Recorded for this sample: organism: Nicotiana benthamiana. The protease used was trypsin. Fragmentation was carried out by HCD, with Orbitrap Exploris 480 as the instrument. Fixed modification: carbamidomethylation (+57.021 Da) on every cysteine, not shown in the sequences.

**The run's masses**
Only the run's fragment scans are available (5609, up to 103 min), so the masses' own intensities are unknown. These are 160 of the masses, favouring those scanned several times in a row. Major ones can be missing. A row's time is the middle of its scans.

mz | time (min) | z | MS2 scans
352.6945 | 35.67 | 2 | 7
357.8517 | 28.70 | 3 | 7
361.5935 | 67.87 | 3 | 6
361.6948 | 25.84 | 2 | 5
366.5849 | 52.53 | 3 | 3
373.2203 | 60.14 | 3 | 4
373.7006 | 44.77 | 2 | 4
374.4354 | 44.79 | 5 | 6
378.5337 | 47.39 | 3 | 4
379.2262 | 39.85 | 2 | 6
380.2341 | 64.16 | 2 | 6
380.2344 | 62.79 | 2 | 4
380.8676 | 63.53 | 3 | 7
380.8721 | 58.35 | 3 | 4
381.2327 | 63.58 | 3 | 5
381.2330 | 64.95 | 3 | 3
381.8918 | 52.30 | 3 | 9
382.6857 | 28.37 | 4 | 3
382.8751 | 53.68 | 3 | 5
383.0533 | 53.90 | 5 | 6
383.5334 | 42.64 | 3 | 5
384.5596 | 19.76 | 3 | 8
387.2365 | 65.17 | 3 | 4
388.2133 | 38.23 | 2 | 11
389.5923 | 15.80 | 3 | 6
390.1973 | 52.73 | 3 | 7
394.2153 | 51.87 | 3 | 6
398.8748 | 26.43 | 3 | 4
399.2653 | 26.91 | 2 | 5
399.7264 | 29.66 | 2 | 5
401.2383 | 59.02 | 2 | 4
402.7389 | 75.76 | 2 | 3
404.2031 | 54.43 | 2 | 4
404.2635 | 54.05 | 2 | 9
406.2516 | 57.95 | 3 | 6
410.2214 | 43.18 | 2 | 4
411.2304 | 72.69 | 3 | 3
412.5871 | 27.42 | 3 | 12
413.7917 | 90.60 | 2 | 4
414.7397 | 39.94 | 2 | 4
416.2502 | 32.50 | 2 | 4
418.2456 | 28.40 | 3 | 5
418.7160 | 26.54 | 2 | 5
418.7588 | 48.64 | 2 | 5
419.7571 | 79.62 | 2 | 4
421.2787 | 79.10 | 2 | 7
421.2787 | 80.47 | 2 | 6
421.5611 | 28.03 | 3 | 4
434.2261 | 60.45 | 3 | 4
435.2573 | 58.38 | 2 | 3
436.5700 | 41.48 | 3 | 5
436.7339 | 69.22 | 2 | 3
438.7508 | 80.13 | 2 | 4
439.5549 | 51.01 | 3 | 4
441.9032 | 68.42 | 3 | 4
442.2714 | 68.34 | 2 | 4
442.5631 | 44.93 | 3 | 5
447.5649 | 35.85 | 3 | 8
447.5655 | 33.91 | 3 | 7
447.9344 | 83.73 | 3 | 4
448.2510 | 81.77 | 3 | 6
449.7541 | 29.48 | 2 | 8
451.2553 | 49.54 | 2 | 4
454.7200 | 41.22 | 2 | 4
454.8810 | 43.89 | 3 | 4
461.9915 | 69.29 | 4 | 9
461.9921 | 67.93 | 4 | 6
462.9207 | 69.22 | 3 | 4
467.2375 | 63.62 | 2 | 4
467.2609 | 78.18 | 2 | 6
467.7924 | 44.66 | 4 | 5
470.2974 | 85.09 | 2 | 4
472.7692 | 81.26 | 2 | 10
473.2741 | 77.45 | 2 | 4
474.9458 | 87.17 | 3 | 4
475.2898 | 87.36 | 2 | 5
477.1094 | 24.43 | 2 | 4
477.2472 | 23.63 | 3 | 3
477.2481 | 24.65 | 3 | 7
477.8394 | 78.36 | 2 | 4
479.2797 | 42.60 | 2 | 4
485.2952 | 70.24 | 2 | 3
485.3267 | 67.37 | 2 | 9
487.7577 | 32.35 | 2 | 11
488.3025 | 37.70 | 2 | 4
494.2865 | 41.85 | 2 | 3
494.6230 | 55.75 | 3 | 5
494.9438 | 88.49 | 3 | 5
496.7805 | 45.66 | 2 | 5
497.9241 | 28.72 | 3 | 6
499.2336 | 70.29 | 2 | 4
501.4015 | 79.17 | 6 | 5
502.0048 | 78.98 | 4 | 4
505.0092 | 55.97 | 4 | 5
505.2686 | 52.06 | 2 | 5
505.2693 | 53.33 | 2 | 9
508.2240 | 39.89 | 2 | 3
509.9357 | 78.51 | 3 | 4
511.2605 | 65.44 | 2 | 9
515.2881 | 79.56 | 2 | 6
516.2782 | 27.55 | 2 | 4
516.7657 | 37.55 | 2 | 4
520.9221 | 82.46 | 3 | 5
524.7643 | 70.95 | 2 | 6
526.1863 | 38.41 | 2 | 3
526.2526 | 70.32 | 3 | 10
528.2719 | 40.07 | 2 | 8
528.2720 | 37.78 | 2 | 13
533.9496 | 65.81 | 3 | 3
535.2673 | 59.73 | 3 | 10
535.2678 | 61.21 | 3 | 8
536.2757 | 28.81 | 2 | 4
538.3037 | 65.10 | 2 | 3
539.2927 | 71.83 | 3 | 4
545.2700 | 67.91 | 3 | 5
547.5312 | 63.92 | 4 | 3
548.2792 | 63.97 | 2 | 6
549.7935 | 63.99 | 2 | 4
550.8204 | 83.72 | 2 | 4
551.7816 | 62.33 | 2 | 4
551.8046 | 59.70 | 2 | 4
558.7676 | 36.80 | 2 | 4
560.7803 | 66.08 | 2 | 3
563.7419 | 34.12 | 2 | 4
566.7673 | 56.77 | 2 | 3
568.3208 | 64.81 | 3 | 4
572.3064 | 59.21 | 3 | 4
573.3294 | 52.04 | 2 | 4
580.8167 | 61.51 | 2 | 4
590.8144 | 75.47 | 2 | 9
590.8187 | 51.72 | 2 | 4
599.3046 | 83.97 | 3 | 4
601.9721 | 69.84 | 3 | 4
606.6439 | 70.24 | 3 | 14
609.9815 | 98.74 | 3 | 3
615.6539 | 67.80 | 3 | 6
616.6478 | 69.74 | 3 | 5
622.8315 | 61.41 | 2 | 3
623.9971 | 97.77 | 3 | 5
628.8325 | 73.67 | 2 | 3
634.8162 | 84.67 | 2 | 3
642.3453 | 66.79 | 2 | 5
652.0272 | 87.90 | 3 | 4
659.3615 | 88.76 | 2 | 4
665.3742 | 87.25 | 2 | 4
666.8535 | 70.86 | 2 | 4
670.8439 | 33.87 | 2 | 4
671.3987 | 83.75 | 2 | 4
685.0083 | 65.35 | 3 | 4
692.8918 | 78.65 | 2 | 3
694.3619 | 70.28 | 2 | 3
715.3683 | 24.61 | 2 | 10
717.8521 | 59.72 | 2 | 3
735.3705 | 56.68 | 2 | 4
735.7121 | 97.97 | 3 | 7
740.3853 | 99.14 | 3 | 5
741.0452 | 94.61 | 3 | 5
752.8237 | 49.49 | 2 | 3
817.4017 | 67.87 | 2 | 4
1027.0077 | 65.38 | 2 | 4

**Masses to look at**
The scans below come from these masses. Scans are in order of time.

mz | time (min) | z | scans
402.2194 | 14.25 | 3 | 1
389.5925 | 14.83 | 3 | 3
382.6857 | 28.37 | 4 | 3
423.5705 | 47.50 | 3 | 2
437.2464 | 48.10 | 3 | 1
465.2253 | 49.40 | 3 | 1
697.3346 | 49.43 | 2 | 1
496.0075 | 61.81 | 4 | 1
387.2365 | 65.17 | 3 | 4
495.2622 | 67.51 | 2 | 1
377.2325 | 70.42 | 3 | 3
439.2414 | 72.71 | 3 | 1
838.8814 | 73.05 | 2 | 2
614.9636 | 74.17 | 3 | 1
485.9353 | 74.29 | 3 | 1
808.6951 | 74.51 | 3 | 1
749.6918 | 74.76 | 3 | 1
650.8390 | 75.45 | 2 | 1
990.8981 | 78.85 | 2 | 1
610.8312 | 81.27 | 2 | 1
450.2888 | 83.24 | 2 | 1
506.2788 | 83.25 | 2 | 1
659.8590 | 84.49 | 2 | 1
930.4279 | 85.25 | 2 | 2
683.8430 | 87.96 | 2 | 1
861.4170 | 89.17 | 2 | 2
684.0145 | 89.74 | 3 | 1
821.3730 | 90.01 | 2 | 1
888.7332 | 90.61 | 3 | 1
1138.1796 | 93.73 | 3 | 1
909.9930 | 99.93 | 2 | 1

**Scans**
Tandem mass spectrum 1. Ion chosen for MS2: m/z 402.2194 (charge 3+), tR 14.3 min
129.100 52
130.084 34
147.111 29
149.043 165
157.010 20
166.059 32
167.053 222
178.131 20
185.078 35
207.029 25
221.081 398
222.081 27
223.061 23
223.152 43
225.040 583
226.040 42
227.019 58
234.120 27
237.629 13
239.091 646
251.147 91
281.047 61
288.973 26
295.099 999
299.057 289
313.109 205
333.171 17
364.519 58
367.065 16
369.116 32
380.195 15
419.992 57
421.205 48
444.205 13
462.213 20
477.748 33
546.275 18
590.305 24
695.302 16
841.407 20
Assignment: LHIGGHKEGEK, probability 0.90
Ions assigned:
129.100 52 y1-H2O+
130.084 34 y1-NH3+
147.111 29 y1+
149.043 165 n/a
157.010 20 n/a
166.059 32 n/a
167.053 222 n/a
178.131 20 n/a
185.078 35 n/a
207.029 25 n/a
221.081 398 n/a
222.081 27 n/a
223.061 23 n/a
223.152 43 a2+
225.040 583 n/a
226.040 42 n/a
227.019 58 n/a
234.120 27 n/a
237.629 13 n/a
239.091 646 n/a
251.147 91 b2+
281.047 61 n/a
288.973 26 n/a
295.099 999 n/a
299.057 289 n/a
313.109 205 n/a
333.171 17 y3+
364.519 58 y10+++
367.065 16 n/a
369.116 32 n/a
380.195 15 n/a
419.992 57 n/a
421.205 48 y8++
444.205 13 y4-H2O+
462.213 20 y4+
477.748 33 y9++
546.275 18 y10++
590.305 24 y5+
695.302 16 n/a
841.407 20 y8+

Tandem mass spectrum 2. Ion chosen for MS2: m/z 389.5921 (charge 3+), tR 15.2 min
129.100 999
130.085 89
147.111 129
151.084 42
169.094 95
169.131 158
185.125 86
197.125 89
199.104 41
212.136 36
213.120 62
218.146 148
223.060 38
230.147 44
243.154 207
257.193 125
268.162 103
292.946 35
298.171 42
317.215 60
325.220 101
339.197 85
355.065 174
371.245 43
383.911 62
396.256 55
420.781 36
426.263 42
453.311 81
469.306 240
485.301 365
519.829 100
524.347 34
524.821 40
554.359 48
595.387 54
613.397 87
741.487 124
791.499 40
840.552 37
Assignment: KTPVKKPAVAK, probability 0.99
Ions assigned:
129.100 999 y1-H2O+
130.085 89 y1-NH3+
147.111 129 y1+
151.084 42 n/a
169.094 95 int PA
169.131 158 int PV-CO
185.125 86 n/a
197.125 89 int PV
199.104 41 int TP
212.136 36 b2-H2O+
213.120 62 b2-NH3+
218.146 148 y2+
223.060 38 n/a
230.147 44 b2+
243.154 207 y5++
257.193 125 int KK
268.162 103 int PAV
292.946 35 n/a
298.171 42 int TPV
317.215 60 y3+
325.220 101 int PVK
339.197 85 int PAVA
355.065 174 n/a
371.245 43 y7++
383.911 62 precursor-NH3+++
396.256 55 int KPAV
420.781 36 y8++
426.263 42 b4+
453.311 81 int PVKK
469.306 240 y9++
485.301 365 y5+
519.829 100 y10++
524.347 34 n/a
524.821 40 n/a
554.359 48 b5+
595.387 54 n/a
613.397 87 y6+
741.487 124 y7+
791.499 40 n/a
840.552 37 y8+

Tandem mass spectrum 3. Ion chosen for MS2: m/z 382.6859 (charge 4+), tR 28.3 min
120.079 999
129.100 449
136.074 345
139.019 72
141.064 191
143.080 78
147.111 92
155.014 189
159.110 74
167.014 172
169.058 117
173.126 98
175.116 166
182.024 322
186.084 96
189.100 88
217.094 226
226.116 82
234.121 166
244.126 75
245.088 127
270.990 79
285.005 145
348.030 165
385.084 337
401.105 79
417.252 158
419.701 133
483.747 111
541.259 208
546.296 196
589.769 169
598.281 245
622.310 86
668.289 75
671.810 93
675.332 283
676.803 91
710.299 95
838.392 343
Assignment: ANFNDKYEENRK, probability 0.99
Ions assigned:
120.079 999 immonium F
129.100 449 y1-H2O+
136.074 345 immonium Y
139.019 72 n/a
141.064 191 n/a
143.080 78 n/a
147.111 92 y1+
155.014 189 n/a
159.110 74 n/a
167.014 172 n/a
169.058 117 b2-NH3+
173.126 98 n/a
175.116 166 n/a
182.024 322 n/a
186.084 96 b2+
189.100 88 n/a
217.094 226 n/a
226.116 82 n/a
234.121 166 n/a
244.126 75 int DK
245.088 127 n/a
270.990 79 n/a
285.005 145 n/a
348.030 165 n/a
385.084 337 n/a
401.105 79 n/a
417.252 158 y3+
419.701 133 y6++
483.747 111 y7++
541.259 208 y8++
546.296 196 y4+
589.769 169 y9-NH3++
598.281 245 y9++
622.310 86 n/a
668.289 75 n/a
671.810 93 y10++
675.332 283 y5+
676.803 91 n/a
710.299 95 n/a
838.392 343 y6+

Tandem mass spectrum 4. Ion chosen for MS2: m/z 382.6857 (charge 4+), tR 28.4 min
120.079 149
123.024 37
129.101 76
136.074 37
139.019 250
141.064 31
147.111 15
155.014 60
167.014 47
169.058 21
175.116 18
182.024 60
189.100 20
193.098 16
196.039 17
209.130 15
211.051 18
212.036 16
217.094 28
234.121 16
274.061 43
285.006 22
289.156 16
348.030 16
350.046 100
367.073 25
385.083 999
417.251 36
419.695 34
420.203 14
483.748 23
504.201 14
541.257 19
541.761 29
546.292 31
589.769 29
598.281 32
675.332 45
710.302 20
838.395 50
The same precursor as scan 3 and at about the same time. Shared peaks include scan 3's y1+, y3+, y4+, y5+, y6+, y7++, y8++ and y9++.
Assignment: ANFNDKYEENRK, probability 0.99
Ions assigned:
120.079 149 immonium F
123.024 37 n/a
129.101 76 y1-H2O+
136.074 37 immonium Y
139.019 250 n/a
141.064 31 n/a
147.111 15 y1+
155.014 60 n/a
167.014 47 n/a
169.058 21 b2-NH3+
175.116 18 n/a
182.024 60 n/a
189.100 20 n/a
193.098 16 n/a
196.039 17 n/a
209.130 15 y3++
211.051 18 n/a
212.036 16 n/a
217.094 28 n/a
234.121 16 n/a
274.061 43 n/a
285.006 22 n/a
289.156 16 n/a
348.030 16 n/a
350.046 100 n/a
367.073 25 n/a
385.083 999 n/a
417.251 36 y3+
419.695 34 n/a
420.203 14 n/a
483.748 23 y7++
504.201 14 n/a
541.257 19 y8++
541.761 29 n/a
546.292 31 y4+
589.769 29 y9-NH3++
598.281 32 y9++
675.332 45 y5+
710.302 20 n/a
838.395 50 y6+

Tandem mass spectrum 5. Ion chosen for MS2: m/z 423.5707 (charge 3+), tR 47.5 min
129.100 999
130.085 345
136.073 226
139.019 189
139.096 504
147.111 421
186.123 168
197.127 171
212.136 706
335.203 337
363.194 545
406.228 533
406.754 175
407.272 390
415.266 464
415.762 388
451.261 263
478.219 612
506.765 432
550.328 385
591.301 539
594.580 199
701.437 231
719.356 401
Assignment: AGKPPVQIDTSR, probability 0.99
Ions assigned:
129.100 999 n/a
130.085 345 n/a
136.073 226 n/a
139.019 189 n/a
139.096 504 n/a
147.111 421 n/a
186.123 168 n/a
197.127 171 n/a
212.136 706 n/a
335.203 337 n/a
363.194 545 y3+
406.228 533 n/a
406.754 175 n/a
407.272 390 n/a
415.266 464 n/a
415.762 388 n/a
451.261 263 b5+
478.219 612 y4+
506.765 432 y9++
550.328 385 b6+
591.301 539 y5+
594.580 199 n/a
701.437 231 n/a
719.356 401 y6+

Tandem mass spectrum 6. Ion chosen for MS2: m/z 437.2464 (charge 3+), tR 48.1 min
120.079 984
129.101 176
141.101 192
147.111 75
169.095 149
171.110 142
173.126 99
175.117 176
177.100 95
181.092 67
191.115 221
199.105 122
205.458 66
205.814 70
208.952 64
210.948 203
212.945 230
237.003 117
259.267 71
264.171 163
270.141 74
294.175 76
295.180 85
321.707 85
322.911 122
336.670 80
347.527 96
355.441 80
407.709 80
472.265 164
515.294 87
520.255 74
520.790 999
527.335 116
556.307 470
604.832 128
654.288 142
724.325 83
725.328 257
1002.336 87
Assignment: TPAPSTIDRPVR, probability 0.99
Ions assigned:
120.079 984 n/a
129.101 176 n/a
141.101 192 n/a
147.111 75 n/a
169.095 149 n/a
171.110 142 a2+
173.126 99 n/a
175.117 176 y1+
177.100 95 n/a
181.092 67 b2-H2O+
191.115 221 n/a
199.105 122 b2+
205.458 66 n/a
205.814 70 n/a
208.952 64 n/a
210.948 203 n/a
212.945 230 n/a
237.003 117 n/a
259.267 71 n/a
264.171 163 y4++
270.141 74 b3+
294.175 76 n/a
295.180 85 n/a
321.707 85 n/a
322.911 122 n/a
336.670 80 n/a
347.527 96 y9+++
355.441 80 n/a
407.709 80 n/a
472.265 164 y8++
515.294 87 n/a
520.255 74 n/a
520.790 999 y9++
527.335 116 y4+
556.307 470 y10++
604.832 128 y11++
654.288 142 n/a
724.325 83 n/a
725.328 257 n/a
1002.336 87 n/a

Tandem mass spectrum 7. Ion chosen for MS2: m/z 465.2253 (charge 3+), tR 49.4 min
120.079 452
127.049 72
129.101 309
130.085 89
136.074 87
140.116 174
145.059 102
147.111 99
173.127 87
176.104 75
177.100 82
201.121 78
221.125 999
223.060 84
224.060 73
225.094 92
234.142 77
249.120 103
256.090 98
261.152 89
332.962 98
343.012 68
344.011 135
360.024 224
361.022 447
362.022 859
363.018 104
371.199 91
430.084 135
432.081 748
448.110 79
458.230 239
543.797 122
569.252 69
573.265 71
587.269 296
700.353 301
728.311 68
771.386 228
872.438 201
Assignment: TFGSETALESHSK, probability 0.99
Ions assigned:
120.079 452 immonium F
127.049 72 int GS-H2O
129.101 309 y1-H2O+
130.085 89 y1-NH3+
136.074 87 n/a
140.116 174 n/a
145.059 102 int GS
147.111 99 y1+
173.127 87 n/a
176.104 75 n/a
177.100 82 y3-H2O++
201.121 78 n/a
221.125 999 a2+
223.060 84 n/a
224.060 73 n/a
225.094 92 int SH
234.142 77 y2+
249.120 103 b2+
256.090 98 n/a
261.152 89 n/a
332.962 98 n/a
343.012 68 n/a
344.011 135 n/a
360.024 224 n/a
361.022 447 n/a
362.022 859 n/a
363.018 104 n/a
371.199 91 y3+
430.084 135 n/a
432.081 748 n/a
448.110 79 n/a
458.230 239 y4+
543.797 122 n/a
569.252 69 n/a
573.265 71 y11++
587.269 296 y5+
700.353 301 y6+
728.311 68 n/a
771.386 228 y7+
872.438 201 y8+

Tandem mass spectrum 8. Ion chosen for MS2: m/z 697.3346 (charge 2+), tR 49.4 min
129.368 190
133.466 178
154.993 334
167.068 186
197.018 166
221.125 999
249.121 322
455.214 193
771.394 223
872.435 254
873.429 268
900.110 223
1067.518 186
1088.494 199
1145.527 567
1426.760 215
The same neutral mass as scan 7, at another charge and at about the same time. Recurring here: that scan's b2+, y7+ and y8+.
Assignment: TFGSETALESHSK, probability 0.90
Ions assigned:
129.368 190 n/a
133.466 178 n/a
154.993 334 n/a
167.068 186 n/a
197.018 166 n/a
221.125 999 a2+
249.121 322 b2+
455.214 193 n/a
771.394 223 y7+
872.435 254 y8+
873.429 268 n/a
900.110 223 n/a
1067.518 186 n/a
1088.494 199 n/a
1145.527 567 y11+
1426.760 215 n/a

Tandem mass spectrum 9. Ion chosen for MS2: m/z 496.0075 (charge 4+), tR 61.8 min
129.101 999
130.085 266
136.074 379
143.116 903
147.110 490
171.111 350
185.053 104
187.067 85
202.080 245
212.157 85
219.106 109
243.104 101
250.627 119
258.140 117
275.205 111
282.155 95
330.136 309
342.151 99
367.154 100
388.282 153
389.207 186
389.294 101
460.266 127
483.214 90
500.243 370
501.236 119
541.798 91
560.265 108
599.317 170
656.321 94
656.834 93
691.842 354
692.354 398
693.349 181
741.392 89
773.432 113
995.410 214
Assignment: AVSNQVADNYYRPDLKK, probability 0.99
Ions assigned:
129.101 999 y1-H2O+
130.085 266 y1-NH3+
136.074 379 immonium Y
143.116 903 a2+
147.110 490 y1+
171.111 350 b2+
185.053 104 n/a
187.067 85 int AD
202.080 245 int SN
212.157 85 n/a
219.106 109 n/a
243.104 101 int NQ
250.627 119 n/a
258.140 117 b3+
275.205 111 y2+
282.155 95 n/a
330.136 309 int SNQ
342.151 99 n/a
367.154 100 n/a
388.282 153 y3+
389.207 186 n/a
389.294 101 n/a
460.266 127 y7++
483.214 90 b5-NH3+
500.243 370 b5+
501.236 119 n/a
541.798 91 y8++
560.265 108 n/a
599.317 170 b6+
656.321 94 y10++
656.834 93 n/a
691.842 354 y11++
692.354 398 n/a
693.349 181 n/a
741.392 89 y12++
773.432 113 n/a
995.410 214 n/a

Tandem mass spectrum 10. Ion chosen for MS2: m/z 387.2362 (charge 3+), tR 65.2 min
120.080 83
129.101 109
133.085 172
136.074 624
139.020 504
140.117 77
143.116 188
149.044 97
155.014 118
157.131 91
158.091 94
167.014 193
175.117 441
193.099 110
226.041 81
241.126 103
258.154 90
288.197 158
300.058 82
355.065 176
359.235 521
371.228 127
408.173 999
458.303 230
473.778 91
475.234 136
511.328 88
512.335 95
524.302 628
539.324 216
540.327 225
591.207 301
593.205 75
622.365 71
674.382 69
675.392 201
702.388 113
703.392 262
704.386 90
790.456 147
Assignment: LTRPAYVALR, probability 0.85
Ions assigned:
120.080 83 n/a
129.101 109 n/a
133.085 172 n/a
136.074 624 immonium Y
139.020 504 n/a
140.117 77 n/a
143.116 188 n/a
149.044 97 n/a
155.014 118 n/a
157.131 91 n/a
158.091 94 y1-NH3+
167.014 193 n/a
175.117 441 y1+
193.099 110 n/a
226.041 81 n/a
241.126 103 n/a
258.154 90 n/a
288.197 158 y2+
300.058 82 n/a
355.065 176 n/a
359.235 521 y3+
371.228 127 n/a
408.173 999 n/a
458.303 230 y4+
473.778 91 n/a
475.234 136 n/a
511.328 88 a5+
512.335 95 n/a
524.302 628 n/a
539.324 216 b5+
540.327 225 n/a
591.207 301 n/a
593.205 75 n/a
622.365 71 n/a
674.382 69 n/a
675.392 201 n/a
702.388 113 b6+
703.392 262 n/a
704.386 90 n/a
790.456 147 n/a

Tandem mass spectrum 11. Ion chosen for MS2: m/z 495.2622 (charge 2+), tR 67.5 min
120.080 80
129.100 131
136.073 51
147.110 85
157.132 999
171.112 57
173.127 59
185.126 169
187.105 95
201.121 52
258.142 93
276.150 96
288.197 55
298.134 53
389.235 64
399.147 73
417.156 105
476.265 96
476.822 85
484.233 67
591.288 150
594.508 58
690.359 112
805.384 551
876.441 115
Assignment: AIDVDSLEK, probability 0.70; or ALDVDSLEK, probability 0.30
Ions assigned (first sequence):
120.080 80 n/a
129.100 131 y1-H2O+
136.073 51 n/a
147.110 85 y1+
157.132 999 a2+
171.112 57 n/a
173.127 59 int SL-CO
185.126 169 b2+
187.105 95 n/a
201.121 52 int SL
258.142 93 y2-H2O+
276.150 96 y2+
288.197 55 n/a
298.134 53 n/a
389.235 64 y3+
399.147 73 n/a
417.156 105 int DVDS
476.265 96 y4+
476.822 85 n/a
484.233 67 n/a
591.288 150 y5+
594.508 58 n/a
690.359 112 y6+
805.384 551 y7+
876.441 115 n/a

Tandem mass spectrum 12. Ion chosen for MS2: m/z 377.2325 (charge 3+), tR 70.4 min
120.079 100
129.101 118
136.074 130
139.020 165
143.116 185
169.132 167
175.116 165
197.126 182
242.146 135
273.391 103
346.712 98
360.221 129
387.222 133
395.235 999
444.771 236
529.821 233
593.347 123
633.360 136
Assignment: AGIVPVVYRR, probability 0.99
Ions assigned:
120.079 100 n/a
129.101 118 n/a
136.074 130 immonium Y
139.020 165 n/a
143.116 185 n/a
169.132 167 int VP-CO
175.116 165 y1+
197.126 182 int VP
242.146 135 b3+
273.391 103 n/a
346.712 98 y5++
360.221 129 n/a
387.222 133 n/a
395.235 999 y6++
444.771 236 y7++
529.821 233 y9++
593.347 123 y4+
633.360 136 n/a

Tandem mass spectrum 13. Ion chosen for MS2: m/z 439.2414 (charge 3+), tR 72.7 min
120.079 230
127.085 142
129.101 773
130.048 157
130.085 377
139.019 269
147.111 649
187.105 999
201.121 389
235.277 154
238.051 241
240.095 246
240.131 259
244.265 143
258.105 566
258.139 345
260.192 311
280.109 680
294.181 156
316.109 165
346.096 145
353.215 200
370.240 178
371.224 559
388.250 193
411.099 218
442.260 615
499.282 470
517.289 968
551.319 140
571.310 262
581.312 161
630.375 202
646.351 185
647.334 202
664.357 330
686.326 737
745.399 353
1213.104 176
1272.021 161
Assignment: KELAEDIEQLK, probability 0.99
Ions assigned:
120.079 230 n/a
127.085 142 n/a
129.101 773 y1-H2O+
130.048 157 n/a
130.085 377 y1-NH3+
139.019 269 n/a
147.111 649 y1+
187.105 999 n/a
201.121 389 n/a
235.277 154 n/a
238.051 241 n/a
240.095 246 int EQ-H2O
240.131 259 b2-H2O+
244.265 143 n/a
258.105 566 int EQ
258.139 345 b2+
260.192 311 y2+
280.109 680 n/a
294.181 156 n/a
316.109 165 int AED
346.096 145 n/a
353.215 200 b3-H2O+
370.240 178 y3-H2O+
371.224 559 b3+
388.250 193 y3+
411.099 218 n/a
442.260 615 b4+
499.282 470 y4-H2O+
517.289 968 y4+
551.319 140 n/a
571.310 262 n/a
581.312 161 n/a
630.375 202 y5+
646.351 185 n/a
647.334 202 n/a
664.357 330 n/a
686.326 737 b6+
745.399 353 y6+
1213.104 176 n/a
1272.021 161 n/a

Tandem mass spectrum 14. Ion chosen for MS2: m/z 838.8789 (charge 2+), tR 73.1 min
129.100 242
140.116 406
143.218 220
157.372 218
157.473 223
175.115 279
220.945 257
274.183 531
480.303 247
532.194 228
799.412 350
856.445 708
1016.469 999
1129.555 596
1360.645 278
Assignment: SDNSGSLCGPVVDDVR, probability 0.90
Ions assigned:
129.100 242 n/a
140.116 406 n/a
143.218 220 n/a
157.372 218 n/a
157.473 223 n/a
175.115 279 y1+
220.945 257 n/a
274.183 531 y2+
480.303 247 n/a
532.194 228 n/a
799.412 350 y7+
856.445 708 y8+
1016.469 999 y9+
1129.555 596 y10+
1360.645 278 y13+

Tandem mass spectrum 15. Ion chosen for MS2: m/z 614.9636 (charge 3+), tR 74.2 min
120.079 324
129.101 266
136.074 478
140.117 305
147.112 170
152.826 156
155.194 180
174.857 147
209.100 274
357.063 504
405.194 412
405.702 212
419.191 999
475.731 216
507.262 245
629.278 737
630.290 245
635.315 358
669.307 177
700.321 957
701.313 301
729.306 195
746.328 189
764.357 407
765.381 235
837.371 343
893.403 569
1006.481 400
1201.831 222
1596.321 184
Assignment: DRQ[+0.9840]LDAHLEEQFGAGR, probability 0.85
Ions assigned:
120.079 324 immonium F
129.101 266 n/a
136.074 478 n/a
140.117 305 n/a
147.112 170 n/a
152.826 156 n/a
155.194 180 n/a
174.857 147 n/a
209.100 274 int AH
357.063 504 n/a
405.194 412 n/a
405.702 212 n/a
419.191 999 b7++
475.731 216 b8++
507.262 245 y5+
629.278 737 b5+
630.290 245 n/a
635.315 358 y6+
669.307 177 n/a
700.321 957 b6+
701.313 301 n/a
729.306 195 n/a
746.328 189 n/a
764.357 407 y7+
765.381 235 n/a
837.371 343 b7+
893.403 569 y8+
1006.481 400 y9+
1201.831 222 n/a
1596.321 184 n/a

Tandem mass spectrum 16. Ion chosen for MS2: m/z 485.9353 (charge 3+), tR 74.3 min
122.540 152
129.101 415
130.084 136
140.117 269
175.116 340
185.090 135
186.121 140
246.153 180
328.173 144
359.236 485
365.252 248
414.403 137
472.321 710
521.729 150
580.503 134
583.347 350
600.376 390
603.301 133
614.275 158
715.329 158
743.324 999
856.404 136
Assignment: AQREEELQLLAR, probability 0.99
Ions assigned:
122.540 152 n/a
129.101 415 n/a
130.084 136 n/a
140.117 269 n/a
175.116 340 y1+
185.090 135 n/a
186.121 140 n/a
246.153 180 y2+
328.173 144 n/a
359.236 485 y3+
365.252 248 n/a
414.403 137 n/a
472.321 710 y4+
521.729 150 n/a
580.503 134 n/a
583.347 350 y5-NH3+
600.376 390 y5+
603.301 133 n/a
614.275 158 n/a
715.329 158 a6+
743.324 999 b6+
856.404 136 b7+

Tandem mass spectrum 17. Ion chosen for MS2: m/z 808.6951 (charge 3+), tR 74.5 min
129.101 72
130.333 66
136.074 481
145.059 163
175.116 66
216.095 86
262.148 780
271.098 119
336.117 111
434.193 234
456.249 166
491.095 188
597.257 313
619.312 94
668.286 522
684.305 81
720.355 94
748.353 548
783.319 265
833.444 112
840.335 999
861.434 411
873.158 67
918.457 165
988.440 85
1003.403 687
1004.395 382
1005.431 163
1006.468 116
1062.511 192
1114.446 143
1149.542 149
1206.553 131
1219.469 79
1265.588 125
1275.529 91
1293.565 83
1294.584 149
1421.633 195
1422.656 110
Assignment: ARLDYELGSGSGSQYGDAYGDSR, probability 0.99
Ions assigned:
129.101 72 n/a
130.333 66 n/a
136.074 481 immonium Y
145.059 163 int GS
175.116 66 y1+
216.095 86 int SQ
262.148 780 y2+
271.098 119 n/a
336.117 111 int YGD
434.193 234 y4+
456.249 166 b4+
491.095 188 n/a
597.257 313 y5+
619.312 94 b5+
668.286 522 y6+
684.305 81 n/a
720.355 94 a6+
748.353 548 b6+
783.319 265 y7+
833.444 112 a7+
840.335 999 y8+
861.434 411 b7+
873.158 67 n/a
918.457 165 b8+
988.440 85 n/a
1003.403 687 y9+
1004.395 382 n/a
1005.431 163 n/a
1006.468 116 n/a
1062.511 192 b10+
1114.446 143 y10-NH3+
1149.542 149 b11+
1206.553 131 b12+
1219.469 79 n/a
1265.588 125 n/a
1275.529 91 y12+
1293.565 83 n/a
1294.584 149 n/a
1421.633 195 b14+
1422.656 110 n/a

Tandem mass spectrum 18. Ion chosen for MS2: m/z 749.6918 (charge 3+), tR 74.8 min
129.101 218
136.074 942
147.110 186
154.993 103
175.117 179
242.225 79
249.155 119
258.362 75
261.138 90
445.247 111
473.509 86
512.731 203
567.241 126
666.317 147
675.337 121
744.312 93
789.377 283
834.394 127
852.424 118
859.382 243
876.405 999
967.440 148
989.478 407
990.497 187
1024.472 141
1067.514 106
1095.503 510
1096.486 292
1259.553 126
Assignment: SQVHDVSVDGAYLSNTENGVR, probability 0.99
Ions assigned:
129.101 218 n/a
136.074 942 immonium Y
147.110 186 n/a
154.993 103 n/a
175.117 179 y1+
242.225 79 n/a
249.155 119 n/a
258.362 75 n/a
261.138 90 n/a
445.247 111 y4+
473.509 86 n/a
512.731 203 b10++
567.241 126 b5+
666.317 147 b6+
675.337 121 y6+
744.312 93 n/a
789.377 283 y7+
834.394 127 b8-H2O+
852.424 118 b8+
859.382 243 y8-NH3+
876.405 999 y8+
967.440 148 b9+
989.478 407 y9+
990.497 187 n/a
1024.472 141 b10+
1067.514 106 n/a
1095.503 510 b11+
1096.486 292 n/a
1259.553 126 n/a

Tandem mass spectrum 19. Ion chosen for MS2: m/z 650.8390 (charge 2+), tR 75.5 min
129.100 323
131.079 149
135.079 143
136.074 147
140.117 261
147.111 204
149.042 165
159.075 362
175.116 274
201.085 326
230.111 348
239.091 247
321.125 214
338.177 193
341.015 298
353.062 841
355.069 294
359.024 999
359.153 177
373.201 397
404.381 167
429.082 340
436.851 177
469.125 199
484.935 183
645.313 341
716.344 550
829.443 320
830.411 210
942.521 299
Assignment: SAAELLASANPEK, probability 0.99
Ions assigned:
129.100 323 y1-H2O+
131.079 149 a2+
135.079 143 n/a
136.074 147 n/a
140.117 261 n/a
147.111 204 y1+
149.042 165 n/a
159.075 362 b2+
175.116 274 n/a
201.085 326 n/a
230.111 348 b3+
239.091 247 n/a
321.125 214 n/a
338.177 193 n/a
341.015 298 n/a
353.062 841 n/a
355.069 294 n/a
359.024 999 n/a
359.153 177 b4+
373.201 397 y3+
404.381 167 n/a
429.082 340 n/a
436.851 177 n/a
469.125 199 n/a
484.935 183 n/a
645.313 341 y6+
716.344 550 y7+
829.443 320 y8+
830.411 210 n/a
942.521 299 y9+

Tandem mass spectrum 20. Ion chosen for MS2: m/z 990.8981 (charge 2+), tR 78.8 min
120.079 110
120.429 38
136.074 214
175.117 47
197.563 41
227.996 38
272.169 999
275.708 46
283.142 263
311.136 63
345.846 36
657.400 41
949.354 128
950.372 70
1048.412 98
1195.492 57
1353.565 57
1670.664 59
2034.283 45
Assignment: YFSDDGTFVCEGESDPR, probability 0.90
Ions assigned:
120.079 110 immonium F
120.429 38 n/a
136.074 214 immonium Y
175.117 47 y1+
197.563 41 n/a
227.996 38 n/a
272.169 999 y2+
275.708 46 n/a
283.142 263 a2+
311.136 63 b2+
345.846 36 n/a
657.400 41 n/a
949.354 128 y8+
950.372 70 n/a
1048.412 98 y9+
1195.492 57 y10+
1353.565 57 y12+
1670.664 59 n/a
2034.283 45 n/a

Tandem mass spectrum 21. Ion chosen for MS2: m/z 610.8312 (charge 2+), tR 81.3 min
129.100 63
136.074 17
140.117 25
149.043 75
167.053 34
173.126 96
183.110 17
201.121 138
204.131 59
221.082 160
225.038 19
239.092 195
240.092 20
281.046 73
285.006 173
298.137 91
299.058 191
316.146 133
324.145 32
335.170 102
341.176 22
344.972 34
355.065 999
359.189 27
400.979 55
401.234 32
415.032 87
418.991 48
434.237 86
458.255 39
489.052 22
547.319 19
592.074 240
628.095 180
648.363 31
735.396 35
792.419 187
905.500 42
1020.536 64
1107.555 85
Assignment: ISDIGSTIVMGK, probability 0.99
Ions assigned:
129.100 63 y1-H2O+
136.074 17 n/a
140.117 25 n/a
149.043 75 n/a
167.053 34 n/a
173.126 96 a2+
183.110 17 b2-H2O+
201.121 138 b2+
204.131 59 y2+
221.082 160 n/a
225.038 19 n/a
239.092 195 n/a
240.092 20 n/a
281.046 73 n/a
285.006 173 n/a
298.137 91 b3-H2O+
299.058 191 n/a
316.146 133 b3+
324.145 32 n/a
335.170 102 y3+
341.176 22 n/a
344.972 34 n/a
355.065 999 n/a
359.189 27 int IGST
400.979 55 n/a
401.234 32 int STIV
415.032 87 n/a
418.991 48 n/a
434.237 86 y4+
458.255 39 n/a
489.052 22 n/a
547.319 19 y5+
592.074 240 n/a
628.095 180 n/a
648.363 31 y6+
735.396 35 y7+
792.419 187 y8+
905.500 42 y9+
1020.536 64 n/a
1107.555 85 y11+

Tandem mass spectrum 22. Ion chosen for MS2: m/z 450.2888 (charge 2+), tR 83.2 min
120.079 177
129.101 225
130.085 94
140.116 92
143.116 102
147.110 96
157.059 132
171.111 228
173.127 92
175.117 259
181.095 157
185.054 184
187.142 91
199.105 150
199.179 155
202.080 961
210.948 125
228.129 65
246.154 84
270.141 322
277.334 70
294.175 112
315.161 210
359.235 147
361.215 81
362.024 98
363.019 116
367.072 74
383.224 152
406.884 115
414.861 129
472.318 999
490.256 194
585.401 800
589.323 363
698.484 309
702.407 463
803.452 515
Assignment: SNIILLAR, probability 0.95
Ions assigned:
120.079 177 n/a
129.101 225 n/a
130.085 94 n/a
140.116 92 n/a
143.116 102 n/a
147.110 96 n/a
157.059 132 n/a
171.111 228 n/a
173.127 92 n/a
175.117 259 y1+
181.095 157 n/a
185.054 184 b2-NH3+
187.142 91 n/a
199.105 150 n/a
199.179 155 n/a
202.080 961 b2+
210.948 125 n/a
228.129 65 int NI
246.154 84 y2+
270.141 322 n/a
277.334 70 n/a
294.175 112 n/a
315.161 210 b3+
359.235 147 y3+
361.215 81 n/a
362.024 98 n/a
363.019 116 n/a
367.072 74 n/a
383.224 152 n/a
406.884 115 n/a
414.861 129 n/a
472.318 999 y4+
490.256 194 n/a
585.401 800 y5+
589.323 363 n/a
698.484 309 y6+
702.407 463 n/a
803.452 515 n/a

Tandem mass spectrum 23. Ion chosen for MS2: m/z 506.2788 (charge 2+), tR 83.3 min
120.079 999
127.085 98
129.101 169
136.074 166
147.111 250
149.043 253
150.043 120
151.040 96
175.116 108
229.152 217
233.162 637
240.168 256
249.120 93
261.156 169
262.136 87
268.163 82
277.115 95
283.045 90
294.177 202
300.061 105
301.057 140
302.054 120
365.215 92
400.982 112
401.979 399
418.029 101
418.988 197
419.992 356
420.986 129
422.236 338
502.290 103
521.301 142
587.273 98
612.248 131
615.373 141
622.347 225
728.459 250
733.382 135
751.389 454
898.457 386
Assignment: IFETVGAFK, probability 0.99
Ions assigned:
120.079 999 immonium F
127.085 98 n/a
129.101 169 y1-H2O+
136.074 166 n/a
147.111 250 y1+
149.043 253 n/a
150.043 120 n/a
151.040 96 n/a
175.116 108 n/a
229.152 217 n/a
233.162 637 a2+
240.168 256 n/a
249.120 93 int FE-CO
261.156 169 b2+
262.136 87 n/a
268.163 82 n/a
277.115 95 int FE
283.045 90 n/a
294.177 202 y2+
300.061 105 n/a
301.057 140 n/a
302.054 120 n/a
365.215 92 y3+
400.982 112 n/a
401.979 399 n/a
418.029 101 n/a
418.988 197 n/a
419.992 356 n/a
420.986 129 n/a
422.236 338 y4+
502.290 103 n/a
521.301 142 y5+
587.273 98 n/a
612.248 131 n/a
615.373 141 n/a
622.347 225 y6+
728.459 250 n/a
733.382 135 y7-H2O+
751.389 454 y7+
898.457 386 y8+

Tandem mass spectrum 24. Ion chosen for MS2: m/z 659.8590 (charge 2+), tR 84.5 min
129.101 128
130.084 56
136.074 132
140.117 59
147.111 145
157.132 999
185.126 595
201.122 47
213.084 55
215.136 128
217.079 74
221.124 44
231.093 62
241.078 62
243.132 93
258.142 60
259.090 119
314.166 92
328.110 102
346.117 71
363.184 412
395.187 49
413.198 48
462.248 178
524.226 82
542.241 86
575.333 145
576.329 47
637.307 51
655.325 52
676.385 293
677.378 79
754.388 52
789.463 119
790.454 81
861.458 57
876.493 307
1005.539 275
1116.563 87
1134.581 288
Assignment: ALEESLTLVSEK, probability 0.99
Ions assigned:
129.101 128 y1-H2O+
130.084 56 y1-NH3+
136.074 132 n/a
140.117 59 n/a
147.111 145 y1+
157.132 999 a2+
185.126 595 b2+
201.122 47 int SL
213.084 55 n/a
215.136 128 int LT
217.079 74 int ES
221.124 44 n/a
231.093 62 int EE-CO
241.078 62 int EE-H2O
243.132 93 int LE
258.142 60 y2-H2O+
259.090 119 int EE
314.166 92 b3+
328.110 102 int EES-H2O
346.117 71 int EES
363.184 412 y3+
395.187 49 n/a
413.198 48 n/a
462.248 178 y4+
524.226 82 n/a
542.241 86 n/a
575.333 145 y5+
576.329 47 n/a
637.307 51 n/a
655.325 52 n/a
676.385 293 y6+
677.378 79 n/a
754.388 52 n/a
789.463 119 y7+
790.454 81 n/a
861.458 57 n/a
876.493 307 y8+
1005.539 275 y9+
1116.563 87 y10-H2O+
1134.581 288 y10+

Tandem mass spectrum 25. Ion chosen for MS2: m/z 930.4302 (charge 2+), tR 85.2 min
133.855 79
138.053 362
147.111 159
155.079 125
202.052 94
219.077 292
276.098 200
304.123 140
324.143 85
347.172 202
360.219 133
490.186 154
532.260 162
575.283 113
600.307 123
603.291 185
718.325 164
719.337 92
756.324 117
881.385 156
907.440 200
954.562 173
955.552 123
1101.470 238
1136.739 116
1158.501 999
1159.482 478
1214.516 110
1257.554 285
Assignment: AM[+15.9949]GVDLVGGYYDAGDNVK, probability 0.99
Ions assigned:
133.855 79 n/a
138.053 362 n/a
147.111 159 y1+
155.079 125 b2-CH4SO+
202.052 94 n/a
219.077 292 b2+
276.098 200 b3+
304.123 140 n/a
324.143 85 n/a
347.172 202 n/a
360.219 133 y3+
490.186 154 b5+
532.260 162 y5+
575.283 113 n/a
600.307 123 n/a
603.291 185 y6+
718.325 164 y7+
719.337 92 n/a
756.324 117 n/a
881.385 156 y8+
907.440 200 n/a
954.562 173 n/a
955.552 123 n/a
1101.470 238 y10+
1136.739 116 n/a
1158.501 999 y11+
1159.482 478 n/a
1214.516 110 n/a
1257.554 285 n/a

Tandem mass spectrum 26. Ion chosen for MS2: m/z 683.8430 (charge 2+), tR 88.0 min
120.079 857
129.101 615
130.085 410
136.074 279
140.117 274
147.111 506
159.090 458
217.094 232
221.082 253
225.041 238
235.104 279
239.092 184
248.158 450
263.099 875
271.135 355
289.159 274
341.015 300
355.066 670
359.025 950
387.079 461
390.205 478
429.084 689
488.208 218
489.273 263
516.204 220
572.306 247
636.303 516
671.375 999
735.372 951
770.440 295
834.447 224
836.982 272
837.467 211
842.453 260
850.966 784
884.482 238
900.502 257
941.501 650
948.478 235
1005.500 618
Assignment: FDVGNVVM[+15.9949]VTGGR, probability 0.99
Ions assigned:
120.079 857 immonium F
129.101 615 n/a
130.085 410 n/a
136.074 279 n/a
140.117 274 n/a
147.111 506 n/a
159.090 458 n/a
217.094 232 n/a
221.082 253 n/a
225.041 238 n/a
235.104 279 a2+
239.092 184 n/a
248.158 450 n/a
263.099 875 b2+
271.135 355 int VGN
289.159 274 y3+
341.015 300 n/a
355.066 670 n/a
359.025 950 n/a
387.079 461 n/a
390.205 478 y4+
429.084 689 n/a
488.208 218 n/a
489.273 263 y5+
516.204 220 b5-NH3+
572.306 247 y6-CH4SO+
636.303 516 y6+
671.375 999 y7-CH4SO+
735.372 951 y7+
770.440 295 y8-CH4SO+
834.447 224 y8+
836.982 272 n/a
837.467 211 n/a
842.453 260 n/a
850.966 784 n/a
884.482 238 y9-CH4SO+
900.502 257 n/a
941.501 650 y10-CH4SO+
948.478 235 y9+
1005.500 618 y10+

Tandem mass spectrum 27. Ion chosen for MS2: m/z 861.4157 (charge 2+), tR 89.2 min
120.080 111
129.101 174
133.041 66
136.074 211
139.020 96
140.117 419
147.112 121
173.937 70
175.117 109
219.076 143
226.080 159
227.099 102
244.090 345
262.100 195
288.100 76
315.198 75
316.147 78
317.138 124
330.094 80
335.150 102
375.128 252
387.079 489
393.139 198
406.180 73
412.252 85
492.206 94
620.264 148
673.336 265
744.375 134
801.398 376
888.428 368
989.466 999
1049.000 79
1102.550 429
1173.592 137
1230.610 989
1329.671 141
Assignment: SSSMVGAITSGAGPLACR, probability 0.99
Ions assigned:
120.080 111 n/a
129.101 174 n/a
133.041 66 immonium C(cam)
136.074 211 n/a
139.020 96 n/a
140.117 419 n/a
147.112 121 n/a
173.937 70 n/a
175.117 109 y1+
219.076 143 int SM
226.080 159 n/a
227.099 102 n/a
244.090 345 b3-H2O+
262.100 195 b3+
288.100 76 n/a
315.198 75 n/a
316.147 78 n/a
317.138 124 n/a
330.094 80 n/a
335.150 102 y2+
375.128 252 b4-H2O+
387.079 489 n/a
393.139 198 b4+
406.180 73 y3+
412.252 85 n/a
492.206 94 b5+
620.264 148 b7+
673.336 265 y6+
744.375 134 y7+
801.398 376 y8+
888.428 368 y9+
989.466 999 y10+
1049.000 79 n/a
1102.550 429 y11+
1173.592 137 y12+
1230.610 989 y13+
1329.671 141 y14+

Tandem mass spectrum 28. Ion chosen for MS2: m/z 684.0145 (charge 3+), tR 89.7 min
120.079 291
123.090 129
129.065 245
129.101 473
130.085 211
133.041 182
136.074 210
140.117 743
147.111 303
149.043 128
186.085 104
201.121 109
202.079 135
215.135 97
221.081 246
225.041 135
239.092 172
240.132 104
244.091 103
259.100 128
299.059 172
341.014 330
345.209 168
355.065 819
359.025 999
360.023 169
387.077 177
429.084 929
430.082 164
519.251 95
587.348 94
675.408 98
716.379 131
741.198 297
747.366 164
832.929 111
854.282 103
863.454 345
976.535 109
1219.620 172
Assignment: SNGQM[+15.9949]LAINEIFEKNPTK, probability 0.90
Ions assigned:
120.079 291 immonium F
123.090 129 n/a
129.065 245 n/a
129.101 473 y1-H2O+
130.085 211 y1-NH3+
133.041 182 n/a
136.074 210 n/a
140.117 743 n/a
147.111 303 y1+
149.043 128 n/a
186.085 104 n/a
201.121 109 n/a
202.079 135 b2+
215.135 97 n/a
221.081 246 n/a
225.041 135 n/a
239.092 172 n/a
240.132 104 n/a
244.091 103 n/a
259.100 128 b3+
299.059 172 n/a
341.014 330 n/a
345.209 168 y3+
355.065 819 n/a
359.025 999 n/a
360.023 169 n/a
387.077 177 n/a
429.084 929 n/a
430.082 164 n/a
519.251 95 n/a
587.348 94 y5+
675.408 98 n/a
716.379 131 y6+
741.198 297 n/a
747.366 164 n/a
832.929 111 n/a
854.282 103 n/a
863.454 345 y7+
976.535 109 y8+
1219.620 172 y10+

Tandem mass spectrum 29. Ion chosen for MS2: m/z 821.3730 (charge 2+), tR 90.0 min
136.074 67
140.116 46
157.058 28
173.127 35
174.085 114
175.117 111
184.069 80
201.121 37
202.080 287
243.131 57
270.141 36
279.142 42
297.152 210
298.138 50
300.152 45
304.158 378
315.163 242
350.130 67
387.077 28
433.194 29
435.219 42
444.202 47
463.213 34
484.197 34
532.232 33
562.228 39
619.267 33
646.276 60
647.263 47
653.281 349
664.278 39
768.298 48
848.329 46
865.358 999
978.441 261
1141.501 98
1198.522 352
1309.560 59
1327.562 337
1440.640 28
Assignment: NSIEGYIPDSFDER, probability 0.99
Ions assigned:
136.074 67 immonium Y
140.116 46 n/a
157.058 28 n/a
173.127 35 int SI-CO
174.085 114 a2+
175.117 111 y1+
184.069 80 b2-H2O+
201.121 37 int SI
202.080 287 b2+
243.131 57 int IE
270.141 36 n/a
279.142 42 n/a
297.152 210 b3-H2O+
298.138 50 b3-NH3+
300.152 45 int IEG
304.158 378 y2+
315.163 242 b3+
350.130 67 int EGY
387.077 28 n/a
433.194 29 n/a
435.219 42 n/a
444.202 47 b4+
463.213 34 int IEGY
484.197 34 b5-NH3+
532.232 33 n/a
562.228 39 n/a
619.267 33 n/a
646.276 60 b6-H2O+
647.263 47 b6-NH3+
653.281 349 y5+
664.278 39 n/a
768.298 48 n/a
848.329 46 y7-NH3+
865.358 999 y7+
978.441 261 y8+
1141.501 98 y9+
1198.522 352 y10+
1309.560 59 y11-H2O+
1327.562 337 y11+
1440.640 28 y12+

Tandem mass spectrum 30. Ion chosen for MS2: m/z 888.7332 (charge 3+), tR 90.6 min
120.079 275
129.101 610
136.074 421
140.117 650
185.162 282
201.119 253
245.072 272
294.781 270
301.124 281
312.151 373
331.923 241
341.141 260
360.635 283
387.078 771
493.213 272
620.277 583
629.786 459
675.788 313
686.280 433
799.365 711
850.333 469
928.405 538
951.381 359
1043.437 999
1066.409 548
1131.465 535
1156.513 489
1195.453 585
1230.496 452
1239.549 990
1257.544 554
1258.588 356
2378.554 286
Assignment: HYGVDNIEDLTLVEDTNNEGM[+15.9949]NR, probability 0.99
Ions assigned:
120.079 275 n/a
129.101 610 n/a
136.074 421 immonium Y
140.117 650 n/a
185.162 282 n/a
201.119 253 n/a
245.072 272 int ED
294.781 270 n/a
301.124 281 b2+
312.151 373 n/a
331.923 241 n/a
341.141 260 n/a
360.635 283 n/a
387.078 771 n/a
493.213 272 y4+
620.277 583 b11-H2O++
629.786 459 n/a
675.788 313 n/a
686.280 433 b6+
799.365 711 b7+
850.333 469 y7+
928.405 538 b8+
951.381 359 y8+
1043.437 999 b9+
1066.409 548 y9+
1131.465 535 n/a
1156.513 489 b10+
1195.453 585 y10+
1230.496 452 n/a
1239.549 990 b11-H2O+
1257.544 554 b11+
1258.588 356 n/a
2378.554 286 n/a

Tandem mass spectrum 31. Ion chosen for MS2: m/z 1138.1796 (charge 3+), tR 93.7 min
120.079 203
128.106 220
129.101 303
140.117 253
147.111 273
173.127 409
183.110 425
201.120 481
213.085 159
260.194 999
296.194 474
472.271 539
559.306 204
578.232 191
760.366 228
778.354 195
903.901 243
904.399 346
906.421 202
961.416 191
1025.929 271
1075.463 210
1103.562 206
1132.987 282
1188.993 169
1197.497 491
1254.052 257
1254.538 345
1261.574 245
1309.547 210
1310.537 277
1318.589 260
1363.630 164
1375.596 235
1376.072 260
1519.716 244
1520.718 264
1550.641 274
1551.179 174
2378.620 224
Assignment: VTLSDFDQIEDVEDGDDGVEEERNFSPDLK, probability 0.99
Ions assigned:
120.079 203 immonium F
128.106 220 n/a
129.101 303 y1-H2O+
140.117 253 n/a
147.111 273 y1+
173.127 409 a2+
183.110 425 b2-H2O+
201.120 481 b2+
213.085 159 int PD
260.194 999 y2+
296.194 474 b3-H2O+
472.271 539 y4+
559.306 204 y5+
578.232 191 n/a
760.366 228 y13++
778.354 195 b7+
903.901 243 y16++
904.399 346 y16++ isotope
906.421 202 b8+
961.416 191 y17++
1025.929 271 y18++
1075.463 210 y19++
1103.562 206 n/a
1132.987 282 y20++
1188.993 169 y21-NH3++
1197.497 491 y21++
1254.052 257 y22++
1254.538 345 n/a
1261.574 245 n/a
1309.547 210 y23-NH3++
1310.537 277 n/a
1318.589 260 n/a
1363.630 164 y11+
1375.596 235 y24++
1376.072 260 n/a
1519.716 244 y13+
1520.718 264 y13+ isotope
1550.641 274 n/a
1551.179 174 n/a
2378.620 224 n/a

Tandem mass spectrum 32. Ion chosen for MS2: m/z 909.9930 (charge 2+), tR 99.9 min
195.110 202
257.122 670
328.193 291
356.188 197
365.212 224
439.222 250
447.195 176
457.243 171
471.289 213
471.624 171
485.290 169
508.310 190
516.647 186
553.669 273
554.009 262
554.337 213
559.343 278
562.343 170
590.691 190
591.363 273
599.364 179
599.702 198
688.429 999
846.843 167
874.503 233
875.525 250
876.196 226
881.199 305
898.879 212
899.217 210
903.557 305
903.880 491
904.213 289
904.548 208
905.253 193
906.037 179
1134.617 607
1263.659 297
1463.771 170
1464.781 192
Assignment: AANVTVEPYWPLLFAK, probability 0.99
Ions assigned:
195.110 202 n/a
257.122 670 b3+
328.193 291 a4+
356.188 197 b4+
365.212 224 y3+
439.222 250 b5-H2O+
447.195 176 int PYW
457.243 171 n/a
471.289 213 int PLLF
471.624 171 n/a
485.290 169 n/a
508.310 190 n/a
516.647 186 n/a
553.669 273 n/a
554.009 262 n/a
554.337 213 n/a
559.343 278 n/a
562.343 170 n/a
590.691 190 n/a
591.363 273 n/a
599.364 179 n/a
599.702 198 n/a
688.429 999 y6+
846.843 167 n/a
874.503 233 y7+
875.525 250 n/a
876.196 226 n/a
881.199 305 n/a
898.879 212 n/a
899.217 210 n/a
903.557 305 n/a
903.880 491 n/a
904.213 289 n/a
904.548 208 n/a
905.253 193 n/a
906.037 179 n/a
1134.617 607 y9+
1263.659 297 y10+
1463.771 170 y12+
1464.781 192 y12+ isotope

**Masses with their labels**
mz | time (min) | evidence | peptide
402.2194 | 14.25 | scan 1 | LHIGGHKEGEK
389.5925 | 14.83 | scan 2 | KTPVKKPAVAK
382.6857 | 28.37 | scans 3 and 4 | ANFNDKYEENRK
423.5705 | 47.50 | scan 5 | AGKPPVQIDTSR
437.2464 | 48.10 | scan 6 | TPAPSTIDRPVR
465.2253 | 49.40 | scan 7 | TFGSETALESHSK
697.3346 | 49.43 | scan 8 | TFGSETALESHSK
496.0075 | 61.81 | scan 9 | AVSNQVADNYYRPDLKK
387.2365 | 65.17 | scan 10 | LTRPAYVALR
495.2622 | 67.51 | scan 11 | AIDVDSLEK (I or L uncertain)
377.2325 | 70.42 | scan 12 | AGIVPVVYRR
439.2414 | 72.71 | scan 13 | KELAEDIEQLK
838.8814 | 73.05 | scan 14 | SDNSGSLCGPVVDDVR
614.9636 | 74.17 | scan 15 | DRQ[+0.9840]LDAHLEEQFGAGR
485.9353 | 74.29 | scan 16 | AQREEELQLLAR
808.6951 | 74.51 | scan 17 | ARLDYELGSGSGSQYGDAYGDSR
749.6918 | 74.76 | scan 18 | SQVHDVSVDGAYLSNTENGVR
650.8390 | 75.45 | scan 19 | SAAELLASANPEK
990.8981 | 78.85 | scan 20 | YFSDDGTFVCEGESDPR
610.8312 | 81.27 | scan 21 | ISDIGSTIVMGK
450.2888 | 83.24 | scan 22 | SNIILLAR
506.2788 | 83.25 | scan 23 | IFETVGAFK
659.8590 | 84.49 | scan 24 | ALEESLTLVSEK
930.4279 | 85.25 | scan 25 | AM[+15.9949]GVDLVGGYYDAGDNVK
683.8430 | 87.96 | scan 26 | FDVGNVVM[+15.9949]VTGGR
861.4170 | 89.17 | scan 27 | SSSMVGAITSGAGPLACR
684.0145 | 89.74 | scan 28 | SNGQM[+15.9949]LAINEIFEKNPTK
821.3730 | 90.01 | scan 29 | NSIEGYIPDSFDER
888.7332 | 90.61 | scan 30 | HYGVDNIEDLTLVEDTNNEGM[+15.9949]NR
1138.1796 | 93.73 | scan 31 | VTLSDFDQIEDVEDGDDGVEEERNFSPDLK
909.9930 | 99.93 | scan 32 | AANVTVEPYWPLLFAK